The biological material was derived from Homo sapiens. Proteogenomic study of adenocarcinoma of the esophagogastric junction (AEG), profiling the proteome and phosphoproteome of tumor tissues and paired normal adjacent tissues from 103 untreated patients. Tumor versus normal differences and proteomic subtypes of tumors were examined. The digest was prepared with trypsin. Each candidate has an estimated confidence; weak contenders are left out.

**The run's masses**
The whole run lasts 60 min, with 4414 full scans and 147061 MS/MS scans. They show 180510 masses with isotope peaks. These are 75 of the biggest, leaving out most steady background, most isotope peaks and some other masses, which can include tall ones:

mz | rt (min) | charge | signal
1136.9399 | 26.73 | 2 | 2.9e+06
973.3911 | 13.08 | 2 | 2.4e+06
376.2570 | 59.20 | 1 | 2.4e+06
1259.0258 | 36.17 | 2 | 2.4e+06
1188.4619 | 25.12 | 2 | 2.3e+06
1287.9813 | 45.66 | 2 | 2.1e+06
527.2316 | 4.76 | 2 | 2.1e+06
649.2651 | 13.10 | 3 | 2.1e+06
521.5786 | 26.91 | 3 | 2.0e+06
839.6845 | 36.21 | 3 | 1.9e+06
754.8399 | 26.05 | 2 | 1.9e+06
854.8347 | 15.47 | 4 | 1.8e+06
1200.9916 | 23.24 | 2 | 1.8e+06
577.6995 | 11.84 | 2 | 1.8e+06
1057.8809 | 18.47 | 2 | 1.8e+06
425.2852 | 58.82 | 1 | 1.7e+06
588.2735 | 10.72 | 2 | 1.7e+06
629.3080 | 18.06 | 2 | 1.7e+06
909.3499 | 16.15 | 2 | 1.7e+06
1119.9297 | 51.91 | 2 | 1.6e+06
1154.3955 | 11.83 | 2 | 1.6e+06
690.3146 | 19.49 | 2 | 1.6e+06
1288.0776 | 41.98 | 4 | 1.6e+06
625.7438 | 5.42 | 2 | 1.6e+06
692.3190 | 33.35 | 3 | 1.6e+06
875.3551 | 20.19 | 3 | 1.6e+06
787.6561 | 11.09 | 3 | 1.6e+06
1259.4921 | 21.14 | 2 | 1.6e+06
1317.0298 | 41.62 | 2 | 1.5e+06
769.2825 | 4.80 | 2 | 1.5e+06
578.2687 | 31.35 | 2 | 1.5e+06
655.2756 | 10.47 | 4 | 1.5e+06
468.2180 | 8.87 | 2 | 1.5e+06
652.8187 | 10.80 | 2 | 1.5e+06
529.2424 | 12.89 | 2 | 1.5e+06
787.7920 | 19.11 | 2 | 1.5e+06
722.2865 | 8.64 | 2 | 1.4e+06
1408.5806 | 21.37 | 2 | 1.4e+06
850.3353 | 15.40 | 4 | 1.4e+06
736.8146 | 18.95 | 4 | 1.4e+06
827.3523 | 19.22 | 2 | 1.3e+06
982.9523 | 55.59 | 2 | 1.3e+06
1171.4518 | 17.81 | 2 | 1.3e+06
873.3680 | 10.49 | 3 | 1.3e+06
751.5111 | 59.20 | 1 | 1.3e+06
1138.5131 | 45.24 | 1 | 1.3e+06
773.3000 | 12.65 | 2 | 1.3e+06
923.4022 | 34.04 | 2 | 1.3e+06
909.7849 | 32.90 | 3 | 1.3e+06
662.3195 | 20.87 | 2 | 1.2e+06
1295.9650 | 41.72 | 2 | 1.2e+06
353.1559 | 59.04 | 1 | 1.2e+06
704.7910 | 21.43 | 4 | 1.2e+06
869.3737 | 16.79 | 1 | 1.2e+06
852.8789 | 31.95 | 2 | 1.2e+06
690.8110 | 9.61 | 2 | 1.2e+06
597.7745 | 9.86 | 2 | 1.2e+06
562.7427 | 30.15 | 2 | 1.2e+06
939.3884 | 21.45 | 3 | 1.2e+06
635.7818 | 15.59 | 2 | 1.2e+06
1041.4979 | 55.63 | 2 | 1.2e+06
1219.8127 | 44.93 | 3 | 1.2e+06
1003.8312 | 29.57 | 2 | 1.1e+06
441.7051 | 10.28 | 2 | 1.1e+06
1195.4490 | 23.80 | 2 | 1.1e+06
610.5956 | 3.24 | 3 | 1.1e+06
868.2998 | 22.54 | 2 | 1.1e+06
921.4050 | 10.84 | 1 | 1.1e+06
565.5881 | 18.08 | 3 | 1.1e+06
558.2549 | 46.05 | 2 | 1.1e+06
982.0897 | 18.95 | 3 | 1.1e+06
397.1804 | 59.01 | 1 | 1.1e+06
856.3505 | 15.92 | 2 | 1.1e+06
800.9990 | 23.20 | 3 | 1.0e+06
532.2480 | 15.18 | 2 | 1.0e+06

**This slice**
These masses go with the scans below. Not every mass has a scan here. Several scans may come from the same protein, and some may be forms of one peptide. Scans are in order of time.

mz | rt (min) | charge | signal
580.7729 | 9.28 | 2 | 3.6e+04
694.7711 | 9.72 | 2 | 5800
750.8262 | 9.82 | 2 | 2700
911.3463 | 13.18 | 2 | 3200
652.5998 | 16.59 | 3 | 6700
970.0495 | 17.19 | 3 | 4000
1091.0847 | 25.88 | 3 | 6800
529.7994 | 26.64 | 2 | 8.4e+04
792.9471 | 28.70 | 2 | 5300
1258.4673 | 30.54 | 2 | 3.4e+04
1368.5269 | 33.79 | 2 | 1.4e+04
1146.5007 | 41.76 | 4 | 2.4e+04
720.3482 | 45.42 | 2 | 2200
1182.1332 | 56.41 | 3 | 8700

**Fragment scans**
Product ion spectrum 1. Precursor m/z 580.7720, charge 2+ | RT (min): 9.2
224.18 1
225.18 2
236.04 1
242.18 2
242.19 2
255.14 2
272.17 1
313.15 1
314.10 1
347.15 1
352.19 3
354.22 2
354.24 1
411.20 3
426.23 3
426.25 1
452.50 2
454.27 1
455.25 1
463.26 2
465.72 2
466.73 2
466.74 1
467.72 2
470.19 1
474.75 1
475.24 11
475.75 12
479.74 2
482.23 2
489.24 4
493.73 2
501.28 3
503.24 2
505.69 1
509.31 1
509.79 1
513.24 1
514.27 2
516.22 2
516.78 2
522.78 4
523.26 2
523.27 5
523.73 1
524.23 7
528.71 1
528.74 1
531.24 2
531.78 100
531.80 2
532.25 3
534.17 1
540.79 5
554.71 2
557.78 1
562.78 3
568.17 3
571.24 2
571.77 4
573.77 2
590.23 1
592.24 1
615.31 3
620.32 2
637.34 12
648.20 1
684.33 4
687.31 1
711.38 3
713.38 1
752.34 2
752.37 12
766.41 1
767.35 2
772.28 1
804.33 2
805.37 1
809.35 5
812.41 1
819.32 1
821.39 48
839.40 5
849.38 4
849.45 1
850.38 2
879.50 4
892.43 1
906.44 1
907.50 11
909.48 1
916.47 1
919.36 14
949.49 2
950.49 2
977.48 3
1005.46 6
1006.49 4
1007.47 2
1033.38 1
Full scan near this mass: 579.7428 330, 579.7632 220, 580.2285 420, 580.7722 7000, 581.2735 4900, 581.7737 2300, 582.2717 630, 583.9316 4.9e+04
Labelled peaks:
ion	m/z
y2	255.14
y3	352.19
y5	637.34
y6	752.37
y7	919.36
y8++	524.23
b2	242.19
b6	809.35
b8	1005.46
b8++	503.24
y5-NH3	620.32
y7-H3PO4	821.39
y7-H3PO4++	411.20
y8-H3PO4	949.49
y8-H3PO4++	475.24
b2-H2O	224.18
b4-H3PO4	426.23
b6-H3PO4	711.38
b8-H3PO4	907.50
a8	977.48
prec-H3PO4++	531.78
prec-H2O++	571.77
int. S[+79.9663]DER	568.17
y8-H3PO4++ M+1	475.75
Sequence: LKS[+79.9663]DERPVH [99%]

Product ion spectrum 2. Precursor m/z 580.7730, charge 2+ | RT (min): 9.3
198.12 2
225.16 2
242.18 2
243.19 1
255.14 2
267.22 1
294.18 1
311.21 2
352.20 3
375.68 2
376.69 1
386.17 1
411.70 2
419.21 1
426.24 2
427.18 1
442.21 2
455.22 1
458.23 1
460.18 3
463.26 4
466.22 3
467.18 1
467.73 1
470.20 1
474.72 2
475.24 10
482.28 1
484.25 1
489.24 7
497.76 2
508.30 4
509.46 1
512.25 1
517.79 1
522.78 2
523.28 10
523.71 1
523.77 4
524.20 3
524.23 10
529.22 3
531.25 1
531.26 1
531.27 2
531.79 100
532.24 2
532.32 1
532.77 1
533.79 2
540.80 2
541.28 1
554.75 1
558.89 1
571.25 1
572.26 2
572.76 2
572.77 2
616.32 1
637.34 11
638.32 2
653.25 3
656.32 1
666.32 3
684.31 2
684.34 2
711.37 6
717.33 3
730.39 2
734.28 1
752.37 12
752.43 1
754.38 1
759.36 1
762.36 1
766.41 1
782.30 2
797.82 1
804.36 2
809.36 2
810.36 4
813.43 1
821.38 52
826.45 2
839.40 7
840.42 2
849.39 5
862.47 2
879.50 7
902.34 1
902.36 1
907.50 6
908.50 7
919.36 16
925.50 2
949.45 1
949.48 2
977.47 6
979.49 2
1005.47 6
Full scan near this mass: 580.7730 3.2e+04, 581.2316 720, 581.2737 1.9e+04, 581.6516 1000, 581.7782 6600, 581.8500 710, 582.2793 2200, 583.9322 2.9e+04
The same precursor as scan 1 and at about the same time. Recurring here: scan 1's b6, b8, y2, y3, y5, y6, y7 and y8++.
Labelled peaks:
ion	m/z
y2	255.14
y3	352.20
y4	508.30
y5	637.34
y6	752.37
y6++	376.69
y7	919.36
y7++	460.18
y8++	524.23
b2	242.18
b4	524.20
b5	653.25
b6	809.36
b8	1005.47
y7-H3PO4	821.38
y7-NH3	902.34
y8-H3PO4	949.48
y8-H3PO4++	475.24
b2-NH3	225.16
b3-H3PO4	311.21
b6-H3PO4	711.37
b8-H3PO4	907.50
a8	977.47
prec-H3PO4++	531.79
prec-NH3++	572.26
prec-NH3++ M+1	572.76
b8-H3PO4 M+1	908.50
Sequence: LKS[+79.9663]DERPVH [99%]

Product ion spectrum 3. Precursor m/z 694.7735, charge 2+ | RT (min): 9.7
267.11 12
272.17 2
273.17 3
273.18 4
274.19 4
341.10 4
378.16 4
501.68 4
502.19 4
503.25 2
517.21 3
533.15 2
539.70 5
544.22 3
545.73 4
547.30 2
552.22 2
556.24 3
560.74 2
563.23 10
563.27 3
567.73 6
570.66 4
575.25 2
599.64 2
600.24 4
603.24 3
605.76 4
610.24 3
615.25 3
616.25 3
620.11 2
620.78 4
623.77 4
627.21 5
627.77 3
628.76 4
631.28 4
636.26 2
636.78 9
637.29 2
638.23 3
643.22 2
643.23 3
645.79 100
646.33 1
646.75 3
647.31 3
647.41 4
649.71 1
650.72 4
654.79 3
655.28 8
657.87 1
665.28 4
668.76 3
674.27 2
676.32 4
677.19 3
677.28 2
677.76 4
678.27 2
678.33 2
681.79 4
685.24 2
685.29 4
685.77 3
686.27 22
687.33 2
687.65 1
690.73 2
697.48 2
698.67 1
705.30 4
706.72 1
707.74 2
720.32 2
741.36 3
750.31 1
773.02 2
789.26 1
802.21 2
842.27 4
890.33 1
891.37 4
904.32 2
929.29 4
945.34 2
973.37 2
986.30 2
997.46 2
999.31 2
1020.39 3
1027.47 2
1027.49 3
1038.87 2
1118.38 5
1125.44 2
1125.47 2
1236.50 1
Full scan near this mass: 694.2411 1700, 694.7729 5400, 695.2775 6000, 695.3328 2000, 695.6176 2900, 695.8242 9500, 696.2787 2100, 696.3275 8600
Labelled peaks: none made
Sequence: unidentified

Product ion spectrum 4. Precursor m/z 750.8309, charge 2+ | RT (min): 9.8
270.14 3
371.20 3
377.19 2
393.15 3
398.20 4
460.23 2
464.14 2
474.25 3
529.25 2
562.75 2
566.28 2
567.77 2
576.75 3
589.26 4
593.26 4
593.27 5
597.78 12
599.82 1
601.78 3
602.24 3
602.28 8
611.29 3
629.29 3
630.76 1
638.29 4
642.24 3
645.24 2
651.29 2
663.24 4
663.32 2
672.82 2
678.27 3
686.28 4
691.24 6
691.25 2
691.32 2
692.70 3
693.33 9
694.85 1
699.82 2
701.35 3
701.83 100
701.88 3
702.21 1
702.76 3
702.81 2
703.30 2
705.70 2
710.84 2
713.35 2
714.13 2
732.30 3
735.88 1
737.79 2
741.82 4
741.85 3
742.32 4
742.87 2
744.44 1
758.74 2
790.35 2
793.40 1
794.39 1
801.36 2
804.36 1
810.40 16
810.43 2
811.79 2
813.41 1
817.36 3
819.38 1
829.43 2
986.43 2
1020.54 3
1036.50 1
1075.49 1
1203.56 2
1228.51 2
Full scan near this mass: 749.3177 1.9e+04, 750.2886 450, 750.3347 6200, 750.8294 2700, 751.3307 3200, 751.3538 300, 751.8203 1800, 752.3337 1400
Labelled peaks:
ion	m/z
y6	713.35
y7	810.40
b6	691.25
y11-H3PO4++	601.78
b3-H3PO4	270.14
b6-H3PO4	593.27
prec-H3PO4++	701.83
prec-H2O++	741.82
prec-NH3++	742.32
int. PTAQ	398.20
Sequence: SLS[+79.9663]EGHPTAQHEK [55%]; else S[+79.9663]LSEGHPTAQHEK [35%]
The fragments leave the site open.

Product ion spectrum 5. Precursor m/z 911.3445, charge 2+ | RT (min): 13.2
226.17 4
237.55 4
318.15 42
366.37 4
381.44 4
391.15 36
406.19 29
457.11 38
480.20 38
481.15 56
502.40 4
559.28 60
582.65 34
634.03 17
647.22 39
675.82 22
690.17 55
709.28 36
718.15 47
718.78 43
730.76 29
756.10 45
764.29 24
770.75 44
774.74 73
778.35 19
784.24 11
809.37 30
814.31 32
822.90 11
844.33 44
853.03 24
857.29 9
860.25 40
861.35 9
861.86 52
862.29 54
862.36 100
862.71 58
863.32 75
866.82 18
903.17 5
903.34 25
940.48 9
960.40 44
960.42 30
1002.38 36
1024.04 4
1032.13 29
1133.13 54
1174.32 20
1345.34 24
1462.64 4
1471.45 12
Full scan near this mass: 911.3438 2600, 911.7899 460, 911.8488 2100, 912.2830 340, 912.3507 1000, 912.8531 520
Labelled peaks:
ion	m/z
y3	406.19
y9	960.42
b7	862.29
b7-H3PO4	764.29
b8-H3PO4	861.35
prec-H3PO4++	862.36
Sequence: VES[+79.9663]KGNS[+79.9663]PPSSGEAC[+57.0215]R [60%]

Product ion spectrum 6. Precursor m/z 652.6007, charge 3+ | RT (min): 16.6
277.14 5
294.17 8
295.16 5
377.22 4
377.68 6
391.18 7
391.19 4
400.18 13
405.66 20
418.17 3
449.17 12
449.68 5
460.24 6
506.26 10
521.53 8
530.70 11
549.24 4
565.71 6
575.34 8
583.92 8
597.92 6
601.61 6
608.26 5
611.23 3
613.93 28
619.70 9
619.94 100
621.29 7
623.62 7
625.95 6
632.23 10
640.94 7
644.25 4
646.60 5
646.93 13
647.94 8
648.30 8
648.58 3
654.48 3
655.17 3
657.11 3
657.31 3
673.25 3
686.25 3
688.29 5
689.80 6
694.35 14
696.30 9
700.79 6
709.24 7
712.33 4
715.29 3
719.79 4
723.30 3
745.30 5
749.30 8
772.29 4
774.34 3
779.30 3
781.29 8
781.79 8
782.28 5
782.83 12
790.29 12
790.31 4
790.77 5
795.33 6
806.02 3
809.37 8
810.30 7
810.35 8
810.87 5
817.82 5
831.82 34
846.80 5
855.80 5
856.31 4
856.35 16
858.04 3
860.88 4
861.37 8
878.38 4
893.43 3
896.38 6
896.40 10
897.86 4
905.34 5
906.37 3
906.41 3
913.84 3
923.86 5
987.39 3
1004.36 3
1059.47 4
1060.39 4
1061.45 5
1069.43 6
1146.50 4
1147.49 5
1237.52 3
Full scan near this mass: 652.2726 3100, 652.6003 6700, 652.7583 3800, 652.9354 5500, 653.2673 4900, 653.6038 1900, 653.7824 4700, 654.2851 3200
Labelled peaks:
ion	m/z
y3	377.22
y4	506.26
y6	694.35
y7	809.37
y8	896.40
y9	1059.47
y10	1146.50
y14++	831.82
b5	673.25
b6	810.30
b6++	405.66
b7++	449.17
b8	1060.39
b8++	530.70
b13++	790.29
b14++	855.80
b15++	905.34
y8-H2O	878.38
y14-H3PO4++	782.83
y15-H3PO4++	860.88
b2-NH3	277.14
b4-H3PO4	460.24
b6-H3PO4	712.33
b7-H3PO4++	400.18
b9-NH3++	565.71
b13-H2O++	781.29
b13-NH3++	781.79
b14-H2O++	846.80
b15-H3PO4++	856.35
prec-H3PO4+++	619.94
prec-H2O+++	646.60
prec-NH3+++	646.93
y15-H3PO4++ M+1	861.37
Sequence: HRPS[+79.9663]DHSYSDSTEMVK [99%]

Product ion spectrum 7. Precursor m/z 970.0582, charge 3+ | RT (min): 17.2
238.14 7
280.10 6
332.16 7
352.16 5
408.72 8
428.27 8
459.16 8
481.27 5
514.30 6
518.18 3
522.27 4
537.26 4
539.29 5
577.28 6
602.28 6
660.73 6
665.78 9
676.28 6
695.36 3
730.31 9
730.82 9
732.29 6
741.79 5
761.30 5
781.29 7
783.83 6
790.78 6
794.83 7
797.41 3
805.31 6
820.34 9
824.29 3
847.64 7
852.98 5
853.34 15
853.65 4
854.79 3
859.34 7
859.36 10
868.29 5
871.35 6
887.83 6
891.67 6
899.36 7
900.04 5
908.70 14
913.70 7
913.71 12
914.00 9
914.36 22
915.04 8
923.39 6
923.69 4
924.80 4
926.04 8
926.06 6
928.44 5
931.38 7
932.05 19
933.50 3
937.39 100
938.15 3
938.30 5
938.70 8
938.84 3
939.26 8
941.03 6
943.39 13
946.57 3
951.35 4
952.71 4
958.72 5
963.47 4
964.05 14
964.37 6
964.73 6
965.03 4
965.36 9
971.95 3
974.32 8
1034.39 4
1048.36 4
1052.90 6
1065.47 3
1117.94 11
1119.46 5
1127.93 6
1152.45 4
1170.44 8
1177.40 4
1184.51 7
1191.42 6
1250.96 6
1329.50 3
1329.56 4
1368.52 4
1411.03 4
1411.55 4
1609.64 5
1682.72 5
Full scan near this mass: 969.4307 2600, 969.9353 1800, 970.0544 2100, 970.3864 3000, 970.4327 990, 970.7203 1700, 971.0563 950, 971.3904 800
Labelled peaks:
ion	m/z
y3	428.27
y11++	730.31
y12++	794.83
y13++	859.36
b3	352.16
b9	1191.42
b10++	660.73
y4-NH3	539.29
y9-NH3	1184.51
b5-H3PO4	577.28
b13-H3PO4++	805.31
prec-H3PO4+++	937.39
prec-H2O+++	964.05
prec-NH3+++	964.37
Sequence: VHDRS[+79.9663]EEEEEEEEEEEEEQPRR [90%]

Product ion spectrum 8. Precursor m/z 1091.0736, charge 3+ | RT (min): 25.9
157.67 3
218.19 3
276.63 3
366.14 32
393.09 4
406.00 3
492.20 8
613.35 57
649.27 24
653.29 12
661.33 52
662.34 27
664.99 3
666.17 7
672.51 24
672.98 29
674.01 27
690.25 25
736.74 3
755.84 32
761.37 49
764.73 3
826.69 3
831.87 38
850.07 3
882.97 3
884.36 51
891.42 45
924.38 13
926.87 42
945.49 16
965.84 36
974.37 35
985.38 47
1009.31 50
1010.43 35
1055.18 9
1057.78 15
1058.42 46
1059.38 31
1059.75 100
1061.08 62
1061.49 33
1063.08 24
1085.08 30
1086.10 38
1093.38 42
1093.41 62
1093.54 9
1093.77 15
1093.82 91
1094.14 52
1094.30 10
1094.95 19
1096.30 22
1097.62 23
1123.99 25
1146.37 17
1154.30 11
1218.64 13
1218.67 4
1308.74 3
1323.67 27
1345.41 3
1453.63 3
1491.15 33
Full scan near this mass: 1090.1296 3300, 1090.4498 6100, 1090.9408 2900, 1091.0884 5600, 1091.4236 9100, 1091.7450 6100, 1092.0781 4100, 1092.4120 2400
Labelled peaks: none made
Sequence: no reliable match

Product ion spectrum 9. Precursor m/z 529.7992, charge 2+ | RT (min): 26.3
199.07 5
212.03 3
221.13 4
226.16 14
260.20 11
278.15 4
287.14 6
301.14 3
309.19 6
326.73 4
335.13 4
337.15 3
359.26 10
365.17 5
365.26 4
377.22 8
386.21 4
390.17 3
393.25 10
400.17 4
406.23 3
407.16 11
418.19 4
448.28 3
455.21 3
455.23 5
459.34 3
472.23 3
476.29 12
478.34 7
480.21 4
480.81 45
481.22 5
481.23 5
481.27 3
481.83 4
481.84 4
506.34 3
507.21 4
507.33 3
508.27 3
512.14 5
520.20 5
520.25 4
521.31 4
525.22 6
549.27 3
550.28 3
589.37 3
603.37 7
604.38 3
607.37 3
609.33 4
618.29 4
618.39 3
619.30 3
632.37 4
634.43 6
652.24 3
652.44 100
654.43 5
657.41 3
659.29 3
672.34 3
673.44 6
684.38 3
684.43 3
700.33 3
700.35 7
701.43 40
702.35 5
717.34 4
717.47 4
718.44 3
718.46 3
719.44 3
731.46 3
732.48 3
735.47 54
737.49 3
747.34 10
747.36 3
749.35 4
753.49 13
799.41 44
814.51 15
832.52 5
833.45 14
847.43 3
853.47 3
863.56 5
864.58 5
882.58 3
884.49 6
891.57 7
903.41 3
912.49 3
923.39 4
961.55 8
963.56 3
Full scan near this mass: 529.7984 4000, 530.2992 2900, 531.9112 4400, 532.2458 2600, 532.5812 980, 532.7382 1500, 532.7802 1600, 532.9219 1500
Labelled peaks:
ion	m/z
y2	260.20
y3	359.26
y6	652.44
y6++	326.73
y7	833.45
y8	961.55
y8++	481.27
b2	226.16
b3	407.16
b5++	301.14
b6	700.35
b7	799.41
b8	912.49
y7-H3PO4	735.47
y8-H3PO4	863.56
b3-H3PO4	309.19
b7-H3PO4	701.43
b8-H3PO4	814.51
prec-H3PO4++	480.81
int. PPVV	393.25
Sequence: PKT[+79.9663]PPVVIK [99%]

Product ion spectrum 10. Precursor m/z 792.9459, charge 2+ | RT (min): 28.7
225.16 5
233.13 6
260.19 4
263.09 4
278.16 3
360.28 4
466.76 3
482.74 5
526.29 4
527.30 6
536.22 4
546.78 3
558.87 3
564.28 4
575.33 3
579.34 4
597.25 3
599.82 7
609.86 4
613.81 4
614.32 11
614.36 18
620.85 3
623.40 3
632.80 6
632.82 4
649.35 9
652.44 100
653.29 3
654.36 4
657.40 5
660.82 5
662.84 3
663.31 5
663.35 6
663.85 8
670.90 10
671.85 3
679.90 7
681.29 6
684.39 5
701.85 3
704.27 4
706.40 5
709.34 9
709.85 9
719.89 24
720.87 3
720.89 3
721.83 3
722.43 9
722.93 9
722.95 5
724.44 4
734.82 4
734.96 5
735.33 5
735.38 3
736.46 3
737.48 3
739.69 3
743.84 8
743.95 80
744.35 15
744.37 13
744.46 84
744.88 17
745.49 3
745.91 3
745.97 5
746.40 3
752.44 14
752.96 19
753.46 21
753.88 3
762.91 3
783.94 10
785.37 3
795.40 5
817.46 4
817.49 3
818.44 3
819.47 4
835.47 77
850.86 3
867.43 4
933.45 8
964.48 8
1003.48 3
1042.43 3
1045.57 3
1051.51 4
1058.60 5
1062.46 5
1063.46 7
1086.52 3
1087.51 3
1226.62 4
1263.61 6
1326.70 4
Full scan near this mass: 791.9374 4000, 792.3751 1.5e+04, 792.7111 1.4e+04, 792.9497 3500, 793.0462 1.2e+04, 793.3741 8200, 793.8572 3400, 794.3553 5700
Relative to scan 9, the neutral mass is about 526.29 Da heavier. The peaks in common include scan 9's y2 and y6. Moved by the same mass, divided by the ion's charge: scan 9's b2 to 752.44 (b7 here), b3 to 933.45 (b8 here), b5++ to 564.28 (b10++ here), b6 to 1226.62 (b11 here).
Labelled peaks:
ion	m/z
y2	260.19
y6	652.44
y9	1058.60
y11++	657.40
b5	527.30
b7	752.44
b8	933.45
b10++	564.28
b11	1226.62
b11++	613.81
b12++	663.35
b13++	719.89
y10-H3PO4++	558.87
y12-NH3++	684.39
b8-H3PO4	835.47
b12-H3PO4++	614.36
b13-H3PO4++	670.90
prec-H3PO4++	743.95
prec-H2O++	783.94
b12++ M+1	663.85
prec-H3PO4++ M+1	744.46
Sequence: AEAVRPKT[+79.9663]PPVVIK [99%]

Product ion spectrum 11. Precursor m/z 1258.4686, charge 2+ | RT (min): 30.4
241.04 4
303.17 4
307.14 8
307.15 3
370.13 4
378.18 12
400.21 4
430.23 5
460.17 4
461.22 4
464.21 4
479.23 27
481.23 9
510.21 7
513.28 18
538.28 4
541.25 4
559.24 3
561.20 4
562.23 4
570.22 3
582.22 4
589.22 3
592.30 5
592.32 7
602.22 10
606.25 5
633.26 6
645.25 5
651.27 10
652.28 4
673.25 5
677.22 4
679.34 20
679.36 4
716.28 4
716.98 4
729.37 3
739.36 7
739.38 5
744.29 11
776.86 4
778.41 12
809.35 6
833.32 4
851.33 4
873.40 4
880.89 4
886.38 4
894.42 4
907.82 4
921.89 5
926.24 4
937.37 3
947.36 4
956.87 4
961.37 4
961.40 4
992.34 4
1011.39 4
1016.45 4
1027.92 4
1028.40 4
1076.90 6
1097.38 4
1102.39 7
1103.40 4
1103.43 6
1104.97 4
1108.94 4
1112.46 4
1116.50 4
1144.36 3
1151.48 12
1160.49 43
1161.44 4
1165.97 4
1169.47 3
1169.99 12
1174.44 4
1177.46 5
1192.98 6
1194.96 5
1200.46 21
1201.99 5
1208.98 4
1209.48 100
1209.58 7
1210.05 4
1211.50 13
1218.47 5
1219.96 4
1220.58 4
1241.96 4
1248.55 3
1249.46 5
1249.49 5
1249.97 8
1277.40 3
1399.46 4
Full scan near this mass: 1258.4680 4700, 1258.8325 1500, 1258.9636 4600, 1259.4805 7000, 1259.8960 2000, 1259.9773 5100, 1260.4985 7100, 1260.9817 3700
Labelled peaks: none made
Sequence: not identified

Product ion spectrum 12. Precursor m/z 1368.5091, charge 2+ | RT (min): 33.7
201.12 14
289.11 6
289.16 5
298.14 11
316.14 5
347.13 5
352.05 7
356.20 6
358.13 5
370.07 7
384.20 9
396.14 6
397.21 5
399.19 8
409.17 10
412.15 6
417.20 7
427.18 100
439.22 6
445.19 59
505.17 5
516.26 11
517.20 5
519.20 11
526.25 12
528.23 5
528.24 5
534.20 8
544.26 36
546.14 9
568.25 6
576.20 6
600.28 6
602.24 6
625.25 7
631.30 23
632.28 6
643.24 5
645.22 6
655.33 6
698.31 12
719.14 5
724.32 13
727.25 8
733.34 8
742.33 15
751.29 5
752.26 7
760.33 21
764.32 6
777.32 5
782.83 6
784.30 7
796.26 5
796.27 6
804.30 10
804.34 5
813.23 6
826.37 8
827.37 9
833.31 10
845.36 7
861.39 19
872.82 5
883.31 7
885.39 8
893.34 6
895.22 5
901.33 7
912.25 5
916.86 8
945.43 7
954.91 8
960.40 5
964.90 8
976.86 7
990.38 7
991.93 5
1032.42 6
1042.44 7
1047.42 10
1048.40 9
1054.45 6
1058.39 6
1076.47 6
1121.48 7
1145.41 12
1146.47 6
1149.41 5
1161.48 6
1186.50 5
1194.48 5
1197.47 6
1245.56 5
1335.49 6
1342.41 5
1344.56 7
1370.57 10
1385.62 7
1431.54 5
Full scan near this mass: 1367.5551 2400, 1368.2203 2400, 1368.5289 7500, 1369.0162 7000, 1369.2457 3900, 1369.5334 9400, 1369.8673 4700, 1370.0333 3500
Labelled peaks:
ion	m/z
y5	546.14
b4	445.19
b5	544.26
b6	631.30
b7	760.33
b8	861.39
y6-H3PO4	519.20
y11-H3PO4	1145.41
b3-H2O	298.14
b4-H2O	427.18
b5-H2O	526.25
b7-H2O	742.33
a2	201.12
Sequence: DLSEVSETTESTDVKDS[+79.9663]SEASDS[+79.9663]AS [20%]; else DLSEVSETTESTDVKDSS[+79.9663]EASDS[+79.9663]AS [15%]; else DLSEVSETTESTDVKDS[+79.9663]SEAS[+79.9663]DSAS [15%]; else DLSEVSETTESTDVKDSS[+79.9663]EAS[+79.9663]DSAS [15%]
The fragments leave the site open.

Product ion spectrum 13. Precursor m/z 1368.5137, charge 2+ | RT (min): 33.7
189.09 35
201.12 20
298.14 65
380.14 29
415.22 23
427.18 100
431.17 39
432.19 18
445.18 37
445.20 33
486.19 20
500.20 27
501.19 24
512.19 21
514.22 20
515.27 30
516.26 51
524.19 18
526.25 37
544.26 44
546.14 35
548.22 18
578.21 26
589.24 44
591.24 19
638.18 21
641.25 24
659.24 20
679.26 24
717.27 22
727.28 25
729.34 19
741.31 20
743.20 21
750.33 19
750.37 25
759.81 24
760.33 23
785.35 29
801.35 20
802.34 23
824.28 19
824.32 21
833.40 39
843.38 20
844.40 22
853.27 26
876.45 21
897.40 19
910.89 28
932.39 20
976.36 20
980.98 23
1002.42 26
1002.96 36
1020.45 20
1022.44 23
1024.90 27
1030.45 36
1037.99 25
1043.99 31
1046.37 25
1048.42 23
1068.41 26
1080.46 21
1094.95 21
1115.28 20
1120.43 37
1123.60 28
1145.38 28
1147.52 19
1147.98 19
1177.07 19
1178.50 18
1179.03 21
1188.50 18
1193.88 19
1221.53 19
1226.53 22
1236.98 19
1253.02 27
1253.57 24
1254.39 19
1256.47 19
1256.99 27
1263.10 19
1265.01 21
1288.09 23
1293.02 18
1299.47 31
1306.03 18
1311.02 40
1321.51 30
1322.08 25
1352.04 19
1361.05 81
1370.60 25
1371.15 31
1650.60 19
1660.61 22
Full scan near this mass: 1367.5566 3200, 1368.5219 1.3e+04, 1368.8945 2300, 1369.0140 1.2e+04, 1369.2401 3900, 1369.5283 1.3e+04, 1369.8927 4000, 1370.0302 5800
Labelled peaks:
ion	m/z
y5	546.14
y10	1115.28
y24++	1311.02
b4	445.20
b5	544.26
b7	760.33
b11	1178.50
y11-H3PO4	1145.38
b3-H2O	298.14
b4-H2O	427.18
b5-H2O	526.25
b8-H2O	843.38
b22-H3PO4++	1147.98
a2	201.12
Sequence: DLSEVSETTESTDVKDSS[+79.9663]EASDSAS[+79.9663] [25%]; else DLSEVSETTESTDVKDS[+79.9663]SEASDSAS[+79.9663] [20%]; else DLSEVSETTES[+79.9663]TDVKDSSEASDSAS[+79.9663] [10%]; else DLSEVSETTESTDVKDSSEAS[+79.9663]DSAS[+79.9663] [5%]
The fragments leave the site open.

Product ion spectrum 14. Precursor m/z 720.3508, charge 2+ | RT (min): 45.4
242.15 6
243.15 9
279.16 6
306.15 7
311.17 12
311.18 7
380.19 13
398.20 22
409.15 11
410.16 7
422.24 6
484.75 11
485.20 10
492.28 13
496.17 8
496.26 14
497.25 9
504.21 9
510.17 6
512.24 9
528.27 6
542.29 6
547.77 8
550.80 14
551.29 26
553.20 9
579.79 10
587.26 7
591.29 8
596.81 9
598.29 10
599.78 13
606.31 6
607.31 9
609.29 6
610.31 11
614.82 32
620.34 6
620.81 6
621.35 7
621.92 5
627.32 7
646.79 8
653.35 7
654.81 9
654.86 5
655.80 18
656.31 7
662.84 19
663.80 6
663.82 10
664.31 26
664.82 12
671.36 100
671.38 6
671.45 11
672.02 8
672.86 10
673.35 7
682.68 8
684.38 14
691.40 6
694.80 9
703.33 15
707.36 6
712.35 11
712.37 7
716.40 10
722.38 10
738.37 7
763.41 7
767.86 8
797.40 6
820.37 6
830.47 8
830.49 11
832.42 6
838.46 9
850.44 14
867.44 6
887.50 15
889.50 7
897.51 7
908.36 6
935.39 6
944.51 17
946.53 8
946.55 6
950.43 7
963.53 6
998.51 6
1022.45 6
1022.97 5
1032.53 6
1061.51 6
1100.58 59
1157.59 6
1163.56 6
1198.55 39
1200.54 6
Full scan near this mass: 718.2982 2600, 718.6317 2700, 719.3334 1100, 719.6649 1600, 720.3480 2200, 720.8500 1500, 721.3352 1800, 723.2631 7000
Labelled peaks:
ion	m/z
y4	492.28
y5	620.34
y7	830.49
y8	887.50
y9	944.51
y11	1198.55
y11++	599.78
y12++	663.82
b2	242.15
b3	409.15
b4	496.17
b5	553.20
b8	820.37
b10	1061.51
y6-NH3	716.40
y11-H3PO4	1100.58
y11-H3PO4++	550.80
y12-H3PO4++	614.82
y12-H2O++	654.81
b3-H3PO4	311.17
b4-H3PO4	398.20
b6-H3PO4	512.24
b7-H3PO4	609.29
b8-H3PO4	722.38
b9-H3PO4	850.44
b10-H3PO4	963.53
prec-H3PO4++	671.36
int. PLQITM	684.38
Sequence: IQS[+79.9663]SGGPLQITMK [55%]; else IQSS[+79.9663]GGPLQITMK [45%]
The fragments leave the site open.

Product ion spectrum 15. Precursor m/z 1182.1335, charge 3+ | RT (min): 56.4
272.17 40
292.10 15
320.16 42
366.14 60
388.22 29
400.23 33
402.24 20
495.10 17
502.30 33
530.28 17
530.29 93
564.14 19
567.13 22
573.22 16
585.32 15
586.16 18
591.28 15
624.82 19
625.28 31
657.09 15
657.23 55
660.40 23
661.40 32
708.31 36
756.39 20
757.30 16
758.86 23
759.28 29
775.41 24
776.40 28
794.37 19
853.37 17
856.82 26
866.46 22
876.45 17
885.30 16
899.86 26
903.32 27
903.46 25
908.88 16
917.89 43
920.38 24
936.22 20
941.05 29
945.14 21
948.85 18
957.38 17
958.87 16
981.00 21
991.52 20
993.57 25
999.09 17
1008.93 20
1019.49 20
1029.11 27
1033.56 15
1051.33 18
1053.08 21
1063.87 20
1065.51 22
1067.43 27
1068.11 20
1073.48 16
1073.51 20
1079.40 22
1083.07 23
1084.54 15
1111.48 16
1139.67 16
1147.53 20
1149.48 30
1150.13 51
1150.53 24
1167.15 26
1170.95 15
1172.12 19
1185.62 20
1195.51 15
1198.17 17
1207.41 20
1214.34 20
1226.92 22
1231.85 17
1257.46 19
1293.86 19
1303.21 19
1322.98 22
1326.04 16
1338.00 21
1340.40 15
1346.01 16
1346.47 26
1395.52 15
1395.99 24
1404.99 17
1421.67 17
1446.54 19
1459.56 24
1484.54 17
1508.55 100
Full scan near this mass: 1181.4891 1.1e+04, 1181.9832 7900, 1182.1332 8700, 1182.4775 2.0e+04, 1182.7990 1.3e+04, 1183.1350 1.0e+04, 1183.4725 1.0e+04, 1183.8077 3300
Labelled peaks:
ion	m/z
y2	272.17
y3	400.23
y6	775.41
y8	1019.49
y15++	948.85
y17++	1063.87
b3	320.16
b5	530.29
b7	756.39
b8	903.46
y12-H3PO4++	757.30
y15-H3PO4++	899.86
y16-H3PO4++	957.38
y18-H3PO4++	1079.40
y22-H3PO4++	1346.01
a5	502.30
prec-H3PO4+++	1149.48
Sequence: TFAPLPEFEQEEDDGEVT[+79.9663]EDS[+79.9663]DEDFIQPR [90%]

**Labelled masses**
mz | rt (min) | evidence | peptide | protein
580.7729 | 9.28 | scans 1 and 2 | LKS[+79.9663]DERPVH | TRIM33
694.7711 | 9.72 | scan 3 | no label | -
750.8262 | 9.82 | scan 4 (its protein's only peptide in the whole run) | SLS[+79.9663]EGHPTAQHEK (site uncertain) | ACADVL (rests on one peptide)
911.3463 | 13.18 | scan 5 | VES[+79.9663]KGNS[+79.9663]PPSSGEAC[+57.0215]R (uncertain) | NAA10, if the peptide is right
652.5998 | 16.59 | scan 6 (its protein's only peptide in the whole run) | HRPS[+79.9663]DHSYSDSTEMVK | CHUK (rests on one peptide)
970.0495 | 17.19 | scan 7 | VHDRS[+79.9663]EEEEEEEEEEEEEQPRR | DCAF8
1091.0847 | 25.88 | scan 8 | no label | -
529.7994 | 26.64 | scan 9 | PKT[+79.9663]PPVVIK | SYAP1
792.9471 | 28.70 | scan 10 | AEAVRPKT[+79.9663]PPVVIK | SYAP1
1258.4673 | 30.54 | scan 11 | no label | -
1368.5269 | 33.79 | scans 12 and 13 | DLSEVSETTESTDVKDSS[+79.9663]EASDSAS[+79.9663] (only a guess) | NAA10, if the peptide is right
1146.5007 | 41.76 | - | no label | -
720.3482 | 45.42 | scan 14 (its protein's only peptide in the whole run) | IQS[+79.9663]SGGPLQITMK (site uncertain) | PPCS (rests on one peptide)
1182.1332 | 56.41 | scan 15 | TFAPLPEFEQEEDDGEVT[+79.9663]EDS[+79.9663]DEDFIQPR | TRIM33

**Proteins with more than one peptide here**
- Scans 1, 2 and 15: 2 peptides of E3 ubiquitin-protein ligase TRIM33 (TRIM33, Q9UPN9). These scans cover residues 1085-1113 and 1117-1125 of its 1127 residues.
- Scans 9 and 10: 2 peptides of Synapse-associated protein 1 (SYAP1, Q96A49). These scans cover residues 241-254 of its 352 residues.